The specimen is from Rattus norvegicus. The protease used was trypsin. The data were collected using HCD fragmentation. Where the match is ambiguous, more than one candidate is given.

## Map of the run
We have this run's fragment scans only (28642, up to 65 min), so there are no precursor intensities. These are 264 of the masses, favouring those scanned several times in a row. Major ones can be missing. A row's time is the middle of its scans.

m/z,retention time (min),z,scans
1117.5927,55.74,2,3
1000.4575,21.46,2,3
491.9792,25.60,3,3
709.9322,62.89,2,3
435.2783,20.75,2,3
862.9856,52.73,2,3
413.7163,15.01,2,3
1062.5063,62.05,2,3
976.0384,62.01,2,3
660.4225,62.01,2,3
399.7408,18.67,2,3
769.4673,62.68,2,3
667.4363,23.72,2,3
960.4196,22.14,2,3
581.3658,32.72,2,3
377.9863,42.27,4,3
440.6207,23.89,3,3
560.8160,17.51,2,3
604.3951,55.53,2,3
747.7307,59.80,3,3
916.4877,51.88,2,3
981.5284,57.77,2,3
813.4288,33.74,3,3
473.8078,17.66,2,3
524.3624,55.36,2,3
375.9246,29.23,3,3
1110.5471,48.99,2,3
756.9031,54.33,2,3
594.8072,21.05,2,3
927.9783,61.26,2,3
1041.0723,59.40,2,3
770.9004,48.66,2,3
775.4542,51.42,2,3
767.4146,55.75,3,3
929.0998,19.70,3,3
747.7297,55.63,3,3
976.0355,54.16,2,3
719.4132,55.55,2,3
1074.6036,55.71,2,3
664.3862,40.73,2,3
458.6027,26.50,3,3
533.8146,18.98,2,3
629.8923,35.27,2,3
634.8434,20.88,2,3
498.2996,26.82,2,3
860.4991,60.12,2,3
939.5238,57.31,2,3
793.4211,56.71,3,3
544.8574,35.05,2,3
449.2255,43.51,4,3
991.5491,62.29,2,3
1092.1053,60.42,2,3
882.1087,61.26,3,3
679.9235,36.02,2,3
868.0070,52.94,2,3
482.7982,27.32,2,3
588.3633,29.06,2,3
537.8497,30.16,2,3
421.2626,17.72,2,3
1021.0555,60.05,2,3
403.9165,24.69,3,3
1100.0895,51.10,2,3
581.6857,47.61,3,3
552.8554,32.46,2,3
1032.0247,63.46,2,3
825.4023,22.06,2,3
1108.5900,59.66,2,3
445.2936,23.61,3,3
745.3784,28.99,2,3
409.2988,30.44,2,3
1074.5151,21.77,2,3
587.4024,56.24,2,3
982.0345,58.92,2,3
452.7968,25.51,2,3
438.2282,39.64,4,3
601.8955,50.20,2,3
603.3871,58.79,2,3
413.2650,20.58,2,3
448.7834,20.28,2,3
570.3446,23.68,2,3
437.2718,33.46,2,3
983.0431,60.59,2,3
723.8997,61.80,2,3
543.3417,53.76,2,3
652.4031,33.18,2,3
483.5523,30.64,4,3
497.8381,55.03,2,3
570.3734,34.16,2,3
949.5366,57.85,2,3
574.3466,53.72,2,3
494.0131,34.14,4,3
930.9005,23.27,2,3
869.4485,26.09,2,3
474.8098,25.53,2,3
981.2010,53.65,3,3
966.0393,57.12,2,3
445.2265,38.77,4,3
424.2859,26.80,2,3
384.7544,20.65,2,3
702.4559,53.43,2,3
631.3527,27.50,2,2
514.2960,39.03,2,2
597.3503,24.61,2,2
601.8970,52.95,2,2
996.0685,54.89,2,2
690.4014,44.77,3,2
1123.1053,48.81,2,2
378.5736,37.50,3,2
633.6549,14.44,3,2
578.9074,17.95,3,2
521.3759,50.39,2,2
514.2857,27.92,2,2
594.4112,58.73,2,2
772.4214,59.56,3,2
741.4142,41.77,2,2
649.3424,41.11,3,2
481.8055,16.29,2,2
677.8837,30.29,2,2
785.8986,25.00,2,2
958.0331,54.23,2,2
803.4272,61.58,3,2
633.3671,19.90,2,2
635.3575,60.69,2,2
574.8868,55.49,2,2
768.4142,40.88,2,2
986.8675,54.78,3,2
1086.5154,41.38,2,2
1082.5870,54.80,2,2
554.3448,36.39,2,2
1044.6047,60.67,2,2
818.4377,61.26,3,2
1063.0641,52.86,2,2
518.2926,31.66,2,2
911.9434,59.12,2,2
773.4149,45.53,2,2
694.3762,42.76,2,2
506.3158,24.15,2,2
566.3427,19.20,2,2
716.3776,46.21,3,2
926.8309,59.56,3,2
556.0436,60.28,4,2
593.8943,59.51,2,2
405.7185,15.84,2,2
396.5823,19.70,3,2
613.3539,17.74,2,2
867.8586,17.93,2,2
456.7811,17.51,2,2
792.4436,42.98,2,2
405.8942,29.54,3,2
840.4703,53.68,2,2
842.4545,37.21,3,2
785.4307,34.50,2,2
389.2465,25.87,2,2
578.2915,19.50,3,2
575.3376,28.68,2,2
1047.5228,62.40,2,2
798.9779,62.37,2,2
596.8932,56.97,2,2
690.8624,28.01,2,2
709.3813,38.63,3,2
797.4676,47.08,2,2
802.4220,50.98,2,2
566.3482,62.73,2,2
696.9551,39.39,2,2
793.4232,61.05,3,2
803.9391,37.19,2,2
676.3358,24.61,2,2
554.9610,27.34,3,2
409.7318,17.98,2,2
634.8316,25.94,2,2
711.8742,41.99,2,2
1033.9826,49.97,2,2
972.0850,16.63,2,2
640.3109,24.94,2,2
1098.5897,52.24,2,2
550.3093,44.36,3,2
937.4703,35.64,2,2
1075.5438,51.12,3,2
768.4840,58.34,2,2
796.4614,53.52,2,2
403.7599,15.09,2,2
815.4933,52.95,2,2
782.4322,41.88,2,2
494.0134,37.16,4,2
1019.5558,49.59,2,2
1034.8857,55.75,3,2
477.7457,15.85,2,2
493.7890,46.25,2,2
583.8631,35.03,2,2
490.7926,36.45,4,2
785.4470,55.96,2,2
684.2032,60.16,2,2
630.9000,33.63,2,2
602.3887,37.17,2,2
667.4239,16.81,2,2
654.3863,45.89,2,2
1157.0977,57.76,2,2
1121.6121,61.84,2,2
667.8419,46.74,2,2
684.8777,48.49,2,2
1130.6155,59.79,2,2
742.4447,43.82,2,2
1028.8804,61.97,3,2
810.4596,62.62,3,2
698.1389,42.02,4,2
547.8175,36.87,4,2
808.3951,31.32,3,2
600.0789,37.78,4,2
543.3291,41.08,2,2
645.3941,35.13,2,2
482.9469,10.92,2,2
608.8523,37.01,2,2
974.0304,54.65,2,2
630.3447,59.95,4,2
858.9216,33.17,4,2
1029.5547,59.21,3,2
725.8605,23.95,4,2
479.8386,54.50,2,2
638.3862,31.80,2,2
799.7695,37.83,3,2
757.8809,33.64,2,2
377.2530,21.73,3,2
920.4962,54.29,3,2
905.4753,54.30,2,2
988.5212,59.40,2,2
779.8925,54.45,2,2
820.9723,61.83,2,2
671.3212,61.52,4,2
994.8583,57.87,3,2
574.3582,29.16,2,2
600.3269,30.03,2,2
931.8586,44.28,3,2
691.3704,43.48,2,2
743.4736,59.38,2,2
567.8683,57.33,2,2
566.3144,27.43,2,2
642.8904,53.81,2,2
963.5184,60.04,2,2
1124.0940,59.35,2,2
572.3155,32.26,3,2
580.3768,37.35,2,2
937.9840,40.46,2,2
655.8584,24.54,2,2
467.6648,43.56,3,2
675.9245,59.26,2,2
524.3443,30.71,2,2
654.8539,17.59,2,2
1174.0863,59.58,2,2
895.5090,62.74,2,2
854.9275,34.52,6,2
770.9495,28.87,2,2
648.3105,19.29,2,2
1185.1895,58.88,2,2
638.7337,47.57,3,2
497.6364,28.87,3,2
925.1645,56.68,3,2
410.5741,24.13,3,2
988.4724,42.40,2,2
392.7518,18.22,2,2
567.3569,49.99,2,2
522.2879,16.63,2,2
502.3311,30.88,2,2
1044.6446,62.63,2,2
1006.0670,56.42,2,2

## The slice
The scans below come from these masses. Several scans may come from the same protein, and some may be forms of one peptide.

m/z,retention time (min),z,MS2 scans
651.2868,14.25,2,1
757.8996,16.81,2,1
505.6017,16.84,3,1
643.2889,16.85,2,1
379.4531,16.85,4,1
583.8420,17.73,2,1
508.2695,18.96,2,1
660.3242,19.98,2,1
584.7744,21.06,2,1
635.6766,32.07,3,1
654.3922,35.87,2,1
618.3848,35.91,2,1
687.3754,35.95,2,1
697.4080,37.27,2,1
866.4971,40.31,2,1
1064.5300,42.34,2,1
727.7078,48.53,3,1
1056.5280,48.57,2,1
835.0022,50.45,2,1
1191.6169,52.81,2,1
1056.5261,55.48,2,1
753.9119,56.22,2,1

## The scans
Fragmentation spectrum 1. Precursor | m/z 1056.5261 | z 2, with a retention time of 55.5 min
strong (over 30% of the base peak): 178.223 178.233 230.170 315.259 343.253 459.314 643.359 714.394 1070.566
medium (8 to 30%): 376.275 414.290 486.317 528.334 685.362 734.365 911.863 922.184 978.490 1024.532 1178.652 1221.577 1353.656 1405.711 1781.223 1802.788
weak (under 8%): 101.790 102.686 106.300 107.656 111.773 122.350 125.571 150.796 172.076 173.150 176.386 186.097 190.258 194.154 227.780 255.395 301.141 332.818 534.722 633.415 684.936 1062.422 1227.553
Ranked matches:
* [TMT6plex]-IANDAIQDM[Oxidation]LC[Carbamidomethyl]DMK[TMT6plex] (prob. 65%)
* [TMT6plex]-IANDAIQDMLC[Carbamidomethyl]DM[Oxidation]K[TMT6plex] (prob. 35%)
Localization is not certain.
Peak identities (first sequence):
376.275	y1+
343.253	b1+
414.290	b2+
528.334	b3+
643.359	b4+
714.394	b5+
1070.566	b8+
978.490	y6-CH4SO+
1221.577	y8-CH4SO+
315.259	a1+
1024.532	prec-CH4SO++
230.170	cleaved tag

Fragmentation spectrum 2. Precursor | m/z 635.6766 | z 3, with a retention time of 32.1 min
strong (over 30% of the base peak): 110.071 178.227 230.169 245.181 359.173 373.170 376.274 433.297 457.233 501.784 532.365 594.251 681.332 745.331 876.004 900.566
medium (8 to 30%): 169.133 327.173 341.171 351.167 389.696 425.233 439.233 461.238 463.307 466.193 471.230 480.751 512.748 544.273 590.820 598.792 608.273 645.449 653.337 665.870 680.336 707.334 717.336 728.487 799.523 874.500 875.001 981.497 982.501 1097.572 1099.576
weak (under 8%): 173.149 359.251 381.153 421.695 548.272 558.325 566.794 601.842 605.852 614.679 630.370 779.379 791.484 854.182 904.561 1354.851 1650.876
Ranked matches:
* [TMT6plex]-AC[Carbamidomethyl]M[Oxidation]HPVTAM[Oxidation]LVGK[TMT6plex] (prob. 99%)
Peak identities:
376.274	y1+
433.297	y2+
532.365	y3+
645.449	y4+
461.238	b2+
608.273	b3+
745.331	b4+
373.170	b4++
421.695	b5++
471.230	b6++
359.251	y1-NH3+
728.487	y5-CH4SO+
799.523	y6-CH4SO+
900.566	y7-CH4SO+
544.273	b3-CH4SO+
681.332	b4-CH4SO+
512.748	b7-H2O++
548.272	b8-H2O++
717.336	a4+
110.071	H immonium
230.169	cleaved tag

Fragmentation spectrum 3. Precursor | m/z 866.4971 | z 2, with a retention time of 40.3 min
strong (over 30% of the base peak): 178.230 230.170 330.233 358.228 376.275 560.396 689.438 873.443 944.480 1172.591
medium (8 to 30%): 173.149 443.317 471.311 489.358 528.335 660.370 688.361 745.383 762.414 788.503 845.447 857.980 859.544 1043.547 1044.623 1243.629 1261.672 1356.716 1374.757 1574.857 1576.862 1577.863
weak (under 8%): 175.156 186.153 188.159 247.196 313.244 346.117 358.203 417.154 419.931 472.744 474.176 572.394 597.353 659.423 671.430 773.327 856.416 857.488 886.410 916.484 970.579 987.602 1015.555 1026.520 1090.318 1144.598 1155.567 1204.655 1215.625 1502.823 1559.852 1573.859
Ranked matches:
* [TMT6plex]-QLGC[Carbamidomethyl]GQAVEALK[TMT6plex] (prob. 99%)
Peak identities:
376.275	y1+
489.358	y2+
560.396	y3+
689.438	y4+
788.503	y5+
859.544	y6+
987.602	y7+
1044.623	y8+
1204.655	y9+
1261.672	y10+
1374.757	y11+
358.228	b1+
471.311	b2+
528.335	b3+
688.361	b4+
745.383	b5+
873.443	b6+
944.480	b7+
1043.547	b8+
1172.591	b9+
1243.629	b10+
1356.716	b11+
671.430	y4-H2O+
970.579	y7-NH3+
856.416	b6-NH3+
1026.520	b8-NH3+
1155.567	b9-NH3+
330.233	a1+
443.317	a2+
660.370	a4+
845.447	a6+
916.484	a7+
1015.555	a8+
1144.598	a9+
1215.625	a10+
857.488	prec-H2O++
857.980	prec-NH3++
346.117	internal C[Carbamidomethyl]GQ
417.154	internal C[Carbamidomethyl]GQA
230.170	cleaved tag

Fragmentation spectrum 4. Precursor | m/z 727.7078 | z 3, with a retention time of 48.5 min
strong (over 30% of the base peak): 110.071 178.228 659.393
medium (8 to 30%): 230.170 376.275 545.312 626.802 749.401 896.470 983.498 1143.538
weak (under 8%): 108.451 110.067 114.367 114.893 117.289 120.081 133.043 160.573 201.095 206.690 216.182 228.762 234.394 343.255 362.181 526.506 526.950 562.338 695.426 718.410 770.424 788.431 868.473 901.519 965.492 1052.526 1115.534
Ranked matches:
* [TMT6plex]-LSDFGFSC[Carbamidomethyl]HLEPGEK[TMT6plex] (prob. 99%)
Peak identities:
376.275	y1+
562.338	y3+
659.393	y4+
788.431	y5+
901.519	y6+
343.255	b1+
545.312	b3+
749.401	b5+
896.470	b6+
983.498	b7+
1143.538	b8+
770.424	y5-H2O+
965.492	b7-H2O+
868.473	a6+
1115.534	a8+
110.071	H immonium
120.081	F immonium
133.043	C(cam) immonium
230.170	cleaved tag

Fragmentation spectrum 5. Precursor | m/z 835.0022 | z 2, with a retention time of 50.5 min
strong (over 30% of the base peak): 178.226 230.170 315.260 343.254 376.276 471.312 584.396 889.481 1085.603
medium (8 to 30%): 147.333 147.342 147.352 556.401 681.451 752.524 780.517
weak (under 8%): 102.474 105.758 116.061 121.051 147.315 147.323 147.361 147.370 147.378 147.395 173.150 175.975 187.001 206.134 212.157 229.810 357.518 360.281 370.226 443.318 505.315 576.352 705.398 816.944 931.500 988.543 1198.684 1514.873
Ranked matches:
* [TMT6plex]-IQLPVPSEAEK[TMT6plex] (prob. 99%)
Peak identities:
376.276	y1+
505.315	y2+
576.352	y3+
705.398	y4+
889.481	y6+
988.543	y7+
1085.603	y8+
1198.684	y9+
343.254	b1+
471.312	b2+
584.396	b3+
681.451	b4+
780.517	b5+
315.260	a1+
443.318	a2+
556.401	a3+
752.524	a5+
230.170	cleaved tag

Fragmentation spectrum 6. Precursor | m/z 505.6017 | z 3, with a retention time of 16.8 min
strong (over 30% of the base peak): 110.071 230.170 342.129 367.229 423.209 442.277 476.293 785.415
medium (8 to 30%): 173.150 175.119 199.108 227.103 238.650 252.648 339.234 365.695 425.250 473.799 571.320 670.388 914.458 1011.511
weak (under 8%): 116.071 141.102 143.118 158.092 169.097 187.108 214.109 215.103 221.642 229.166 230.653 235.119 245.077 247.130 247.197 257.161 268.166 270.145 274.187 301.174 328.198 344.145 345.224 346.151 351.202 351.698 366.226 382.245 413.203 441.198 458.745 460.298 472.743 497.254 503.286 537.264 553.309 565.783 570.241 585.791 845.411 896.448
Ranked matches:
* [TMT6plex]-HHPEDVEPAVR (prob. 99%)
Peak identities:
175.119	y1+
274.187	y2+
345.224	y3+
442.277	y4+
221.642	y4++
571.320	y5+
670.388	y6+
785.415	y7+
914.458	y8+
1011.511	y9+
367.229	b1+
252.648	b2++
301.174	b3++
365.695	b4++
845.411	b5+
423.209	b5++
472.743	b6++
537.264	b7++
585.791	b8++
158.092	y1-NH3+
257.161	y2-NH3+
328.198	y3-NH3+
425.250	y4-NH3+
553.309	y5-H2O+
896.448	y8-H2O+
497.254	y9-H2O++
565.783	y10-H2O++
339.234	a1+
476.293	a2+
141.102	internal PA-CO
169.097	internal PA
187.108	internal DV-CO
199.108	internal PE-CO
215.103	internal DV
227.103	internal PE
235.119	internal HP
245.077	internal ED
268.166	internal PAV
342.129	internal PED
344.145	internal EDV
441.198	internal PEDV
570.241	internal PEDVE
110.071	H immonium
230.170	cleaved tag

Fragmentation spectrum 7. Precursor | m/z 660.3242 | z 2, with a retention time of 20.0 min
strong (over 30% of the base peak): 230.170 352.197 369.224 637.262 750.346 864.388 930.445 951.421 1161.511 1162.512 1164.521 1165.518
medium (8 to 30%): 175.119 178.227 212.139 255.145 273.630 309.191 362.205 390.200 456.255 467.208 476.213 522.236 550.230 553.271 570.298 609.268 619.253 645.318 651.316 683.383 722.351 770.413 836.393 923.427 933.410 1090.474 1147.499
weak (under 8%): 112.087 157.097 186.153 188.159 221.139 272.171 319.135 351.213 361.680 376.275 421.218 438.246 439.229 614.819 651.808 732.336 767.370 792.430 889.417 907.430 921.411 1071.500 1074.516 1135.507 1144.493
Ranked matches:
* [TMT6plex]-C[Carbamidomethyl]C[Carbamidomethyl]SINSPPR (prob. 99%)
Peak identities:
175.119	y1+
272.171	y2+
369.224	y3+
456.255	y4+
570.298	y5+
683.383	y6+
770.413	y7+
930.445	y8+
390.200	b1+
550.230	b2+
637.262	b3+
750.346	b4+
864.388	b5+
951.421	b6+
255.145	y2-NH3+
351.213	y3-H2O+
352.197	y3-NH3+
438.246	y4-H2O+
439.229	y4-NH3+
553.271	y5-NH3+
619.253	b3-H2O+
732.336	b4-H2O+
933.410	b6-H2O+
362.205	a1+
522.236	a2+
609.268	a3+
722.351	a4+
836.393	a5+
923.427	a6+
651.316	prec-H2O++
651.808	prec-NH3++
112.087	R-NH3 immonium
230.170	cleaved tag

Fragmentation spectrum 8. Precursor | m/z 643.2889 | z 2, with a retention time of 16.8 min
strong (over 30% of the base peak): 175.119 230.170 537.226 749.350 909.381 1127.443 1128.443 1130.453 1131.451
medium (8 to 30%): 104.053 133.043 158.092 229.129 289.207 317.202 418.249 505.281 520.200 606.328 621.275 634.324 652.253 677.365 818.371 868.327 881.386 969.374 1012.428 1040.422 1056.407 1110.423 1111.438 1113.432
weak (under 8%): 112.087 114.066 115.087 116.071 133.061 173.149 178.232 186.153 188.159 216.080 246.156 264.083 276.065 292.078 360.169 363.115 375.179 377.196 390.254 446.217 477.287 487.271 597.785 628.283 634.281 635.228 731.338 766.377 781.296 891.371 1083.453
Ranked matches:
* [TMT6plex]-STSEDC[Carbamidomethyl]MAR (prob. 99%)
Peak identities:
175.119	y1+
246.156	y2+
377.196	y3+
537.226	y4+
652.253	y5+
781.296	y6+
868.327	y7+
969.374	y8+
317.202	b1+
418.249	b2+
505.281	b3+
634.324	b4+
749.350	b5+
909.381	b6+
1040.422	b7+
158.092	y1-NH3+
229.129	y2-NH3+
360.169	y3-NH3+
520.200	y4-NH3+
635.228	y5-NH3+
487.271	b3-H2O+
731.338	b5-H2O+
891.371	b6-H2O+
289.207	a1+
390.254	a2+
477.287	a3+
606.328	a4+
881.386	a6+
1012.428	a7+
634.281	prec-H2O++
264.083	internal C[Carbamidomethyl]M-CO
276.065	internal DC[Carbamidomethyl]
292.078	internal C[Carbamidomethyl]M
363.115	internal C[Carbamidomethyl]MA
104.053	M immonium
112.087	R-NH3 immonium
133.043	C(cam) immonium
230.170	cleaved tag

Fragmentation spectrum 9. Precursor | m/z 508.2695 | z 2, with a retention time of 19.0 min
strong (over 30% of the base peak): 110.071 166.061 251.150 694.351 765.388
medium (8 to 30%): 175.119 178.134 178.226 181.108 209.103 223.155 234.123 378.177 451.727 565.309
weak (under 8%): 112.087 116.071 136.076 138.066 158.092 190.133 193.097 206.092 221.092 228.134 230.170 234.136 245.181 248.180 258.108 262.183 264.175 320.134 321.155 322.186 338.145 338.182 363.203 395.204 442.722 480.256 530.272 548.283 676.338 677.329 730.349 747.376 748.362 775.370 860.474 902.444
Ranked matches:
* IHSIGDAFR (prob. 98%)
Peak identities:
175.119	y1+
322.186	y2+
765.388	y7+
902.444	y8+
451.727	y8++
251.150	b2+
338.182	b3+
694.351	b7+
158.092	y1-NH3+
747.376	y7-H2O+
748.362	y7-NH3+
442.722	y8-H2O++
676.338	b7-H2O+
223.155	a2+
395.204	internal HSIG
110.071	H immonium
112.087	R-NH3 immonium

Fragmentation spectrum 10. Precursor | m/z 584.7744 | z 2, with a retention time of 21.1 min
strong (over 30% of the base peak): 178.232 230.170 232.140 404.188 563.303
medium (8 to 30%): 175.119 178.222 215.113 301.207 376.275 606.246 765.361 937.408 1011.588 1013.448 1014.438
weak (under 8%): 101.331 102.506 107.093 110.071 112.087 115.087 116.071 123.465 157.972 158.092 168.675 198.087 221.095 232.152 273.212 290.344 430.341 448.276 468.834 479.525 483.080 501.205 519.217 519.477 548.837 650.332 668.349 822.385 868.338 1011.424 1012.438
Ranked matches:
* [TMT6plex]-AFDSN[Deamidated]GDGR (prob. 99%)
Peak identities:
175.119	y1+
232.140	y2+
404.188	y4+
519.217	y5+
606.246	y6+
868.338	y8+
301.207	b1+
448.276	b2+
563.303	b3+
650.332	b4+
765.361	b5+
822.385	b6+
937.408	b7+
158.092	y1-NH3+
215.113	y2-NH3+
501.205	y5-H2O+
273.212	a1+
112.087	R-NH3 immonium
230.170	cleaved tag

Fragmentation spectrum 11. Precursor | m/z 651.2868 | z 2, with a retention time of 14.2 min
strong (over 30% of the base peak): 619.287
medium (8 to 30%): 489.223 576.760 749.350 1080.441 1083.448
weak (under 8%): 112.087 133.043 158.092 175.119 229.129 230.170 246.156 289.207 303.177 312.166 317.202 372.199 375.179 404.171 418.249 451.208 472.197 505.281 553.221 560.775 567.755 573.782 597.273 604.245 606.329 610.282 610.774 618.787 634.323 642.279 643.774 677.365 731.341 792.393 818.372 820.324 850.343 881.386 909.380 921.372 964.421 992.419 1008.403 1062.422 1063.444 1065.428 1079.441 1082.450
Relative to scan 8, this peptide measures about 16.00 Da heavier. Recurring here: that scan's b1+, b2+, b3+, b4+, b5+, b6+, y1+ and y2+. Shifted by that mass: scan 8's y4+ to 553.221.
Ranked matches:
* [TMT6plex]-STSEDC[Carbamidomethyl]M[Oxidation]AR (prob. 99%)
Peak identities:
175.119	y1+
246.156	y2+
553.221	y4+
317.202	b1+
418.249	b2+
505.281	b3+
634.323	b4+
749.350	b5+
909.380	b6+
158.092	y1-NH3+
229.129	y2-NH3+
375.179	y3-H2O+
489.223	y4-CH4SO+
604.245	y5-CH4SO+
820.324	y7-CH4SO+
921.372	y8-CH4SO+
731.341	b5-H2O+
992.419	b7-CH4SO+
289.207	a1+
606.329	a4+
881.386	a6+
619.287	prec-CH4SO++
642.279	prec-H2O++
112.087	R-NH3 immonium
133.043	C(cam) immonium
230.170	cleaved tag

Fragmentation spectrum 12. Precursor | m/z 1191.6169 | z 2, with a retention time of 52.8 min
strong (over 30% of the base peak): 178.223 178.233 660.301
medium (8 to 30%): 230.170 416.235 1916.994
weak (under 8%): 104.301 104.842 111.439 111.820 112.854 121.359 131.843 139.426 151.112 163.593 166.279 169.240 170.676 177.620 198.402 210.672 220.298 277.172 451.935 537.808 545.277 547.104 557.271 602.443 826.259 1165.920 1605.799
Ranked matches:
* [TMT6plex]-ADEDPIM[Oxidation]GFHQM[Oxidation]FLLK[TMT6plex] (prob. 90%)
Peak identities:
602.443	y3+
416.235	b2+
545.277	b3+
660.301	b4+
230.170	cleaved tag

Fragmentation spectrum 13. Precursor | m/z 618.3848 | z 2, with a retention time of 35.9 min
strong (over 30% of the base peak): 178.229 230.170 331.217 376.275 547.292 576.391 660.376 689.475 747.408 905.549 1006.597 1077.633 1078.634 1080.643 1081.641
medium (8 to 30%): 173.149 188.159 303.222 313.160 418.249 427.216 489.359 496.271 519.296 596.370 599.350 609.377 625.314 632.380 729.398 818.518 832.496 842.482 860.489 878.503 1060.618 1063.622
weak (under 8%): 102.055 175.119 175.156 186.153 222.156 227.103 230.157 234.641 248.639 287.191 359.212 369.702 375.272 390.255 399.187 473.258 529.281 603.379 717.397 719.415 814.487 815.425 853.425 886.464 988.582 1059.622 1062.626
Ranked matches:
* [TMT6plex]-TSELSIK[TMT6plex] (prob. 98%)
Peak identities:
376.275	y1+
489.359	y2+
576.391	y3+
689.475	y4+
818.518	y5+
905.549	y6+
331.217	b1+
418.249	b2+
547.292	b3+
660.376	b4+
747.408	b5+
860.489	b6+
529.281	b3-H2O+
729.398	b5-H2O+
842.482	b6-H2O+
303.222	a1+
390.255	a2+
519.296	a3+
632.380	a4+
719.415	a5+
832.496	a6+
609.377	prec-H2O++
102.055	E immonium
230.170	cleaved tag

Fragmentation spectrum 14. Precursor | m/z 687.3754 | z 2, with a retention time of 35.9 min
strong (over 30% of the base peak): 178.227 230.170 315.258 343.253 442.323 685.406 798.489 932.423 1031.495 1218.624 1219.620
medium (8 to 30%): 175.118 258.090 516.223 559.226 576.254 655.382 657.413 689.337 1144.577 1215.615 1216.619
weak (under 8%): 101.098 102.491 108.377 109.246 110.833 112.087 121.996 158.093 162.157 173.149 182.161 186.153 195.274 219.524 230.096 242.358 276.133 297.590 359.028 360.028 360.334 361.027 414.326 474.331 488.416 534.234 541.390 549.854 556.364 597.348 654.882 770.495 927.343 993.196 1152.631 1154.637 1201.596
Ranked matches:
* [TMT6plex]-LVGGEIPC[Carbamidomethyl]SGR (prob. 99%)
Peak identities:
175.118	y1+
576.254	y5+
689.337	y6+
932.423	y9+
1031.495	y10+
343.253	b1+
442.323	b2+
556.364	b4+
685.406	b5+
798.489	b6+
158.093	y1-NH3+
559.226	y5-NH3+
315.258	a1+
414.326	a2+
657.413	a5+
770.495	a6+
230.096	internal PC[Carbamidomethyl]-CO
258.090	internal PC[Carbamidomethyl]
112.087	R-NH3 immonium
230.170	cleaved tag

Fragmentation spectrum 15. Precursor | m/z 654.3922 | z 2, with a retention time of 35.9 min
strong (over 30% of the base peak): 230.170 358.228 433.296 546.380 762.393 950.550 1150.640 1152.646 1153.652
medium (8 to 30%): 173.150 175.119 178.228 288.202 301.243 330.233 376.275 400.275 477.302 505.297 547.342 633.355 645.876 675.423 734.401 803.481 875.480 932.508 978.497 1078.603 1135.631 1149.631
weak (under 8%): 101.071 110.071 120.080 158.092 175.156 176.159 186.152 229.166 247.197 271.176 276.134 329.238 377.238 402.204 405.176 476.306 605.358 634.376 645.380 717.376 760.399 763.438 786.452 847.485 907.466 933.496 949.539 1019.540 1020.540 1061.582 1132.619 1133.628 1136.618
Ranked matches:
* [TMT6plex]-QFQELGK[TMT6plex] (prob. 99%)
Peak identities:
376.275	y1+
433.296	y2+
546.380	y3+
675.423	y4+
803.481	y5+
950.550	y6+
358.228	b1+
505.297	b2+
633.355	b3+
762.393	b4+
875.480	b5+
932.508	b6+
786.452	y5-NH3+
330.233	a1+
477.302	a2+
605.358	a3+
734.401	a4+
847.485	a5+
645.380	prec-H2O++
645.876	prec-NH3++
276.134	internal FQ
405.176	internal FQE
101.071	Q immonium
120.080	F immonium
230.170	cleaved tag

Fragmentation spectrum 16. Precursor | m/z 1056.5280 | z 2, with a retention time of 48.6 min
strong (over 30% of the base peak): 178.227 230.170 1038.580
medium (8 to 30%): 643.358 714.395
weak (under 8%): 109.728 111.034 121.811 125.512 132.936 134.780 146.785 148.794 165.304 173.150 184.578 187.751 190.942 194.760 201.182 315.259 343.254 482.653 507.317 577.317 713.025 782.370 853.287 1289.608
Ranked matches:
* [TMT6plex]-IANDAIQDM[Oxidation]LC[Carbamidomethyl]DMK[TMT6plex] (prob. 90%)
Peak identities:
507.317	y2+
782.370	y4+
343.254	b1+
643.358	b4+
714.395	b5+
315.259	a1+
230.170	cleaved tag

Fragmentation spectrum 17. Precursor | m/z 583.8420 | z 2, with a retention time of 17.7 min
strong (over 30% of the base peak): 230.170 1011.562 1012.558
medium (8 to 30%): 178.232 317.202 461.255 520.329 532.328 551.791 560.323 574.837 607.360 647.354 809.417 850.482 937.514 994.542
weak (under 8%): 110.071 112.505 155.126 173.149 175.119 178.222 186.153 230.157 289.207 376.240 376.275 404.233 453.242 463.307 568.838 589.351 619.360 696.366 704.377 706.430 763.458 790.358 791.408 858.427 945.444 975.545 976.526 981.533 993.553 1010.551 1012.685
Ranked matches:
* [TMT6plex]-SSGVSGSK[TMT6plex] (prob. 99%)
Peak identities:
376.275	y1+
463.307	y2+
520.329	y3+
607.360	y4+
706.430	y5+
850.482	y7+
317.202	b1+
404.233	b2+
461.255	b3+
560.323	b4+
647.354	b5+
704.377	b6+
791.408	b7+
589.351	y4-H2O+
289.207	a1+
376.240	a2+
532.328	a4+
619.360	a5+
574.837	prec-H2O++
230.170	cleaved tag

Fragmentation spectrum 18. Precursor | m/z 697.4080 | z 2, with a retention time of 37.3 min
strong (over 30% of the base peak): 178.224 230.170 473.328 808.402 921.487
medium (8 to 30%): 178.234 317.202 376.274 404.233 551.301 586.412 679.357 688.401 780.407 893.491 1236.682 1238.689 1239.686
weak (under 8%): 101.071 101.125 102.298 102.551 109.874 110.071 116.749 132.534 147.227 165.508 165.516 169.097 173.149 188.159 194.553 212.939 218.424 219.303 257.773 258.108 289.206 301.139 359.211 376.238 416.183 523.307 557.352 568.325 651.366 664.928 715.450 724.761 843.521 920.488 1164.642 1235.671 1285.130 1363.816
Ranked matches:
* [TMT6plex]-SSFQEIPK[TMT6plex] (prob. 99%)
Peak identities:
376.274	y1+
473.328	y2+
586.412	y3+
715.450	y4+
843.521	y5+
317.202	b1+
404.233	b2+
551.301	b3+
679.357	b4+
808.402	b5+
921.487	b6+
289.206	a1+
376.238	a2+
523.307	a3+
651.366	a4+
780.407	a5+
893.491	a6+
688.401	prec-H2O++
258.108	internal QE
101.071	Q immonium
230.170	cleaved tag

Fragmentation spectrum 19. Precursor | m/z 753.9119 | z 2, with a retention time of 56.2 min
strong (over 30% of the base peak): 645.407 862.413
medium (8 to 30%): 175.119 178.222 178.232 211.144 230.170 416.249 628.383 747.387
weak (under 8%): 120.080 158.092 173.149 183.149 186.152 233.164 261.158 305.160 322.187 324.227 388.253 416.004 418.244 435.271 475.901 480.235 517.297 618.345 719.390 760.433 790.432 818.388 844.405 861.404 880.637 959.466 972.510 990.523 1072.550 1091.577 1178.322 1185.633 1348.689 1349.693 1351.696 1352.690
Ranked matches:
* [TMT6plex]-WTTEDPLLFR (prob. 99%)
Peak identities:
175.119	y1+
322.187	y2+
435.271	y3+
645.407	y5+
760.433	y6+
990.523	y8+
1091.577	y9+
416.249	b1+
517.297	b2+
618.345	b3+
747.387	b4+
862.413	b5+
959.466	b6+
1072.550	b7+
1185.633	b8+
158.092	y1-NH3+
305.160	y2-NH3+
418.244	y3-NH3+
628.383	y5-NH3+
972.510	y8-H2O+
844.405	b5-H2O+
388.253	a1+
719.390	a4+
183.149	internal PL-CO
211.144	internal PL
233.164	internal LF-CO
261.158	internal LF
324.227	internal PLL
120.080	F immonium
230.170	cleaved tag

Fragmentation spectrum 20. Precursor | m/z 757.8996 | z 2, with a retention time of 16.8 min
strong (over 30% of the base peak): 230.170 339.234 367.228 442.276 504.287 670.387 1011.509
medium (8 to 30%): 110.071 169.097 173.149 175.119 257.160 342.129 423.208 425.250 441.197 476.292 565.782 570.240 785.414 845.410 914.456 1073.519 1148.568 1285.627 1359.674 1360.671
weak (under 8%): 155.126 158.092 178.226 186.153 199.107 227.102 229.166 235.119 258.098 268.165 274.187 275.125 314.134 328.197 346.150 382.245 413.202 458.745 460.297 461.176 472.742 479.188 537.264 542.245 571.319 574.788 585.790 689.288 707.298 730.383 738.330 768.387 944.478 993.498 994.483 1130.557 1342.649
The same neutral mass as scan 6, at another charge and at about the same time. Shared peaks include that scan's y1+, y2+, y4+, y5+, y6+, y7+, y8+ and y9+.
Ranked matches:
* [TMT6plex]-HHPEDVEPAVR (prob. 99%)
Peak identities:
175.119	y1+
274.187	y2+
442.276	y4+
571.319	y5+
670.387	y6+
785.414	y7+
914.456	y8+
1011.509	y9+
1148.568	y10+
574.788	y10++
367.228	b1+
504.287	b2+
730.383	b4+
845.410	b5+
423.208	b5++
944.478	b6+
472.742	b6++
1073.519	b7+
537.264	b7++
585.790	b8++
158.092	y1-NH3+
257.160	y2-NH3+
328.197	y3-NH3+
425.250	y4-NH3+
768.387	y7-NH3+
993.498	y9-H2O+
994.483	y9-NH3+
1130.557	y10-H2O+
565.782	y10-H2O++
339.234	a1+
476.292	a2+
169.097	internal PA
199.107	internal PE-CO
227.102	internal PE
235.119	internal HP
268.165	internal PAV
342.129	internal PED
441.197	internal PEDV
479.188	internal HPED
570.240	internal PEDVE
110.071	H immonium
230.170	cleaved tag

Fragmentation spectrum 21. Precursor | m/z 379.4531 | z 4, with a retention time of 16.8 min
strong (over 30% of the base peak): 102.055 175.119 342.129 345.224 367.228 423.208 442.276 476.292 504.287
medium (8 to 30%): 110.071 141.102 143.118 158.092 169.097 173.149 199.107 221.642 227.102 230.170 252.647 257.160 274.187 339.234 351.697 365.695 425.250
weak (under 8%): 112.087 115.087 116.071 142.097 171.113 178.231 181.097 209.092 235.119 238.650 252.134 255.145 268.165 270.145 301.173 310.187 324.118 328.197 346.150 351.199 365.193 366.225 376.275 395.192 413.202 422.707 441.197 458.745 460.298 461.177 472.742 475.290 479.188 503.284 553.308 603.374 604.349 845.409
The same neutral mass as scan 6, in a different charge state and at about the same time. Recurring here: that scan's b5+, b5++, b6++, y1+, y2+, y3+, y4+ and y4++.
Ranked matches:
* [TMT6plex]-HHPEDVEPAVR (prob. 99%)
Peak identities:
175.119	y1+
274.187	y2+
345.224	y3+
442.276	y4+
221.642	y4++
367.228	b1+
504.287	b2+
252.647	b2++
301.173	b3++
365.695	b4++
845.409	b5+
423.208	b5++
472.742	b6++
158.092	y1-NH3+
257.160	y2-NH3+
328.197	y3-NH3+
425.250	y4-NH3+
553.308	y5-H2O+
339.234	a1+
476.292	a2+
141.102	internal PA-CO
143.118	internal AV-CO
169.097	internal PA
171.113	internal AV
199.107	internal PE-CO
209.092	internal PE-H2O
227.102	internal PE
235.119	internal HP
268.165	internal PAV
324.118	internal PED-H2O
342.129	internal PED
441.197	internal PEDV
479.188	internal HPED
102.055	E immonium
110.071	H immonium
112.087	R-NH3 immonium
230.170	cleaved tag

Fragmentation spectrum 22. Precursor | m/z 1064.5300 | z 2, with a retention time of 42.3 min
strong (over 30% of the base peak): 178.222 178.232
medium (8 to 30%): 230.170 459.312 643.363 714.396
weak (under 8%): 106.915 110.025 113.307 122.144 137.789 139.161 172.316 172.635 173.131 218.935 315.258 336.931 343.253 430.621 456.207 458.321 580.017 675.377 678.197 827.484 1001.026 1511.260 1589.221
Compared with scan 16, this peptide measures about 16.00 Da heavier. The peaks in common include scan 16's b1+, b4+ and b5+.
Ranked matches:
* [TMT6plex]-IANDAIQDM[Oxidation]LC[Carbamidomethyl]DM[Oxidation]K[TMT6plex] (prob. 90%)
Peak identities:
343.253	b1+
643.363	b4+
714.396	b5+
827.484	b6+
459.312	y2-CH4SO+
315.258	a1+
230.170	cleaved tag

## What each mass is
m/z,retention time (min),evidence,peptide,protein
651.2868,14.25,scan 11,[TMT6plex]-STSEDC[Carbamidomethyl]M[Oxidation]AR,Gc
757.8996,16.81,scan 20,[TMT6plex]-HHPEDVEPAVR,Akr1a1
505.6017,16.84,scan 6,[TMT6plex]-HHPEDVEPAVR,Akr1a1
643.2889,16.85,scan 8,[TMT6plex]-STSEDC[Carbamidomethyl]MAR,Gc
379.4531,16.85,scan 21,[TMT6plex]-HHPEDVEPAVR,Akr1a1
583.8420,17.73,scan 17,[TMT6plex]-SSGVSGSK[TMT6plex],Tex2
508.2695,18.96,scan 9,IHSIGDAFR,Lrrc36
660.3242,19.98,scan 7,[TMT6plex]-C[Carbamidomethyl]C[Carbamidomethyl]SINSPPR,Gc
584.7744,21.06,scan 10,[TMT6plex]-AFDSN[Deamidated]GDGR,Efcab14
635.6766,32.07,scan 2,[TMT6plex]-AC[Carbamidomethyl]M[Oxidation]HPVTAM[Oxidation]LVGK[TMT6plex],Lta4h
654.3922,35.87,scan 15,[TMT6plex]-QFQELGK[TMT6plex],Afm
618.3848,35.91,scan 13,[TMT6plex]-TSELSIK[TMT6plex],Gc
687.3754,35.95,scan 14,[TMT6plex]-LVGGEIPC[Carbamidomethyl]SGR,Cd163
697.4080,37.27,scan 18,[TMT6plex]-SSFQEIPK[TMT6plex],Efcab14
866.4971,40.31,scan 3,[TMT6plex]-QLGC[Carbamidomethyl]GQAVEALK[TMT6plex],Cd163
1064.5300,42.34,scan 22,[TMT6plex]-IANDAIQDM[Oxidation]LC[Carbamidomethyl]DM[Oxidation]K[TMT6plex],Afm
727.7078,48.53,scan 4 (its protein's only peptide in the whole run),[TMT6plex]-LSDFGFSC[Carbamidomethyl]HLEPGEK[TMT6plex],Phkg2 (rests on one peptide)
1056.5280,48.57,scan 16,[TMT6plex]-IANDAIQDM[Oxidation]LC[Carbamidomethyl]DMK[TMT6plex],Afm
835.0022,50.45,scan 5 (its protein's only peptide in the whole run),[TMT6plex]-IQLPVPSEAEK[TMT6plex],Clec16a (rests on one peptide)
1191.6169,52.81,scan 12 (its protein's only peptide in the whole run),[TMT6plex]-ADEDPIM[Oxidation]GFHQM[Oxidation]FLLK[TMT6plex],Nutf2 (rests on one peptide)
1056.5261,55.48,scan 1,[TMT6plex]-IANDAIQDM[Oxidation]LC[Carbamidomethyl]DMK[TMT6plex] (site uncertain),Afm
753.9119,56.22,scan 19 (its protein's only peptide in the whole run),[TMT6plex]-WTTEDPLLFR,Ctag2l2 (rests on one peptide)

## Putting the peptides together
- Scans 1, 15, 16 and 22: 2 peptides of Afamin (Afm, P36953). These scans cover residues 89-102 and 418-424 of its 608 residues.
- Scans 3 and 14: 2 peptides of Scavenger receptor cysteine-rich type 1 protein M130 (Cd163, A0A0G2JVY2). These scans cover residues 481-491 and 971-982 of its 1151 residues.
- Scans 7, 8, 11 and 13: 3 peptides of Vitamin D-binding protein (Gc, P04276). These scans cover residues 88-94, 268-276 and 452-460 of its 476 residues.
- Scans 10 and 18: 2 peptides of EF-hand calcium binding domain 14 (Efcab14, A0A8I5ZLM3). These scans cover residues 117-124 and 464-472 of its 523 residues.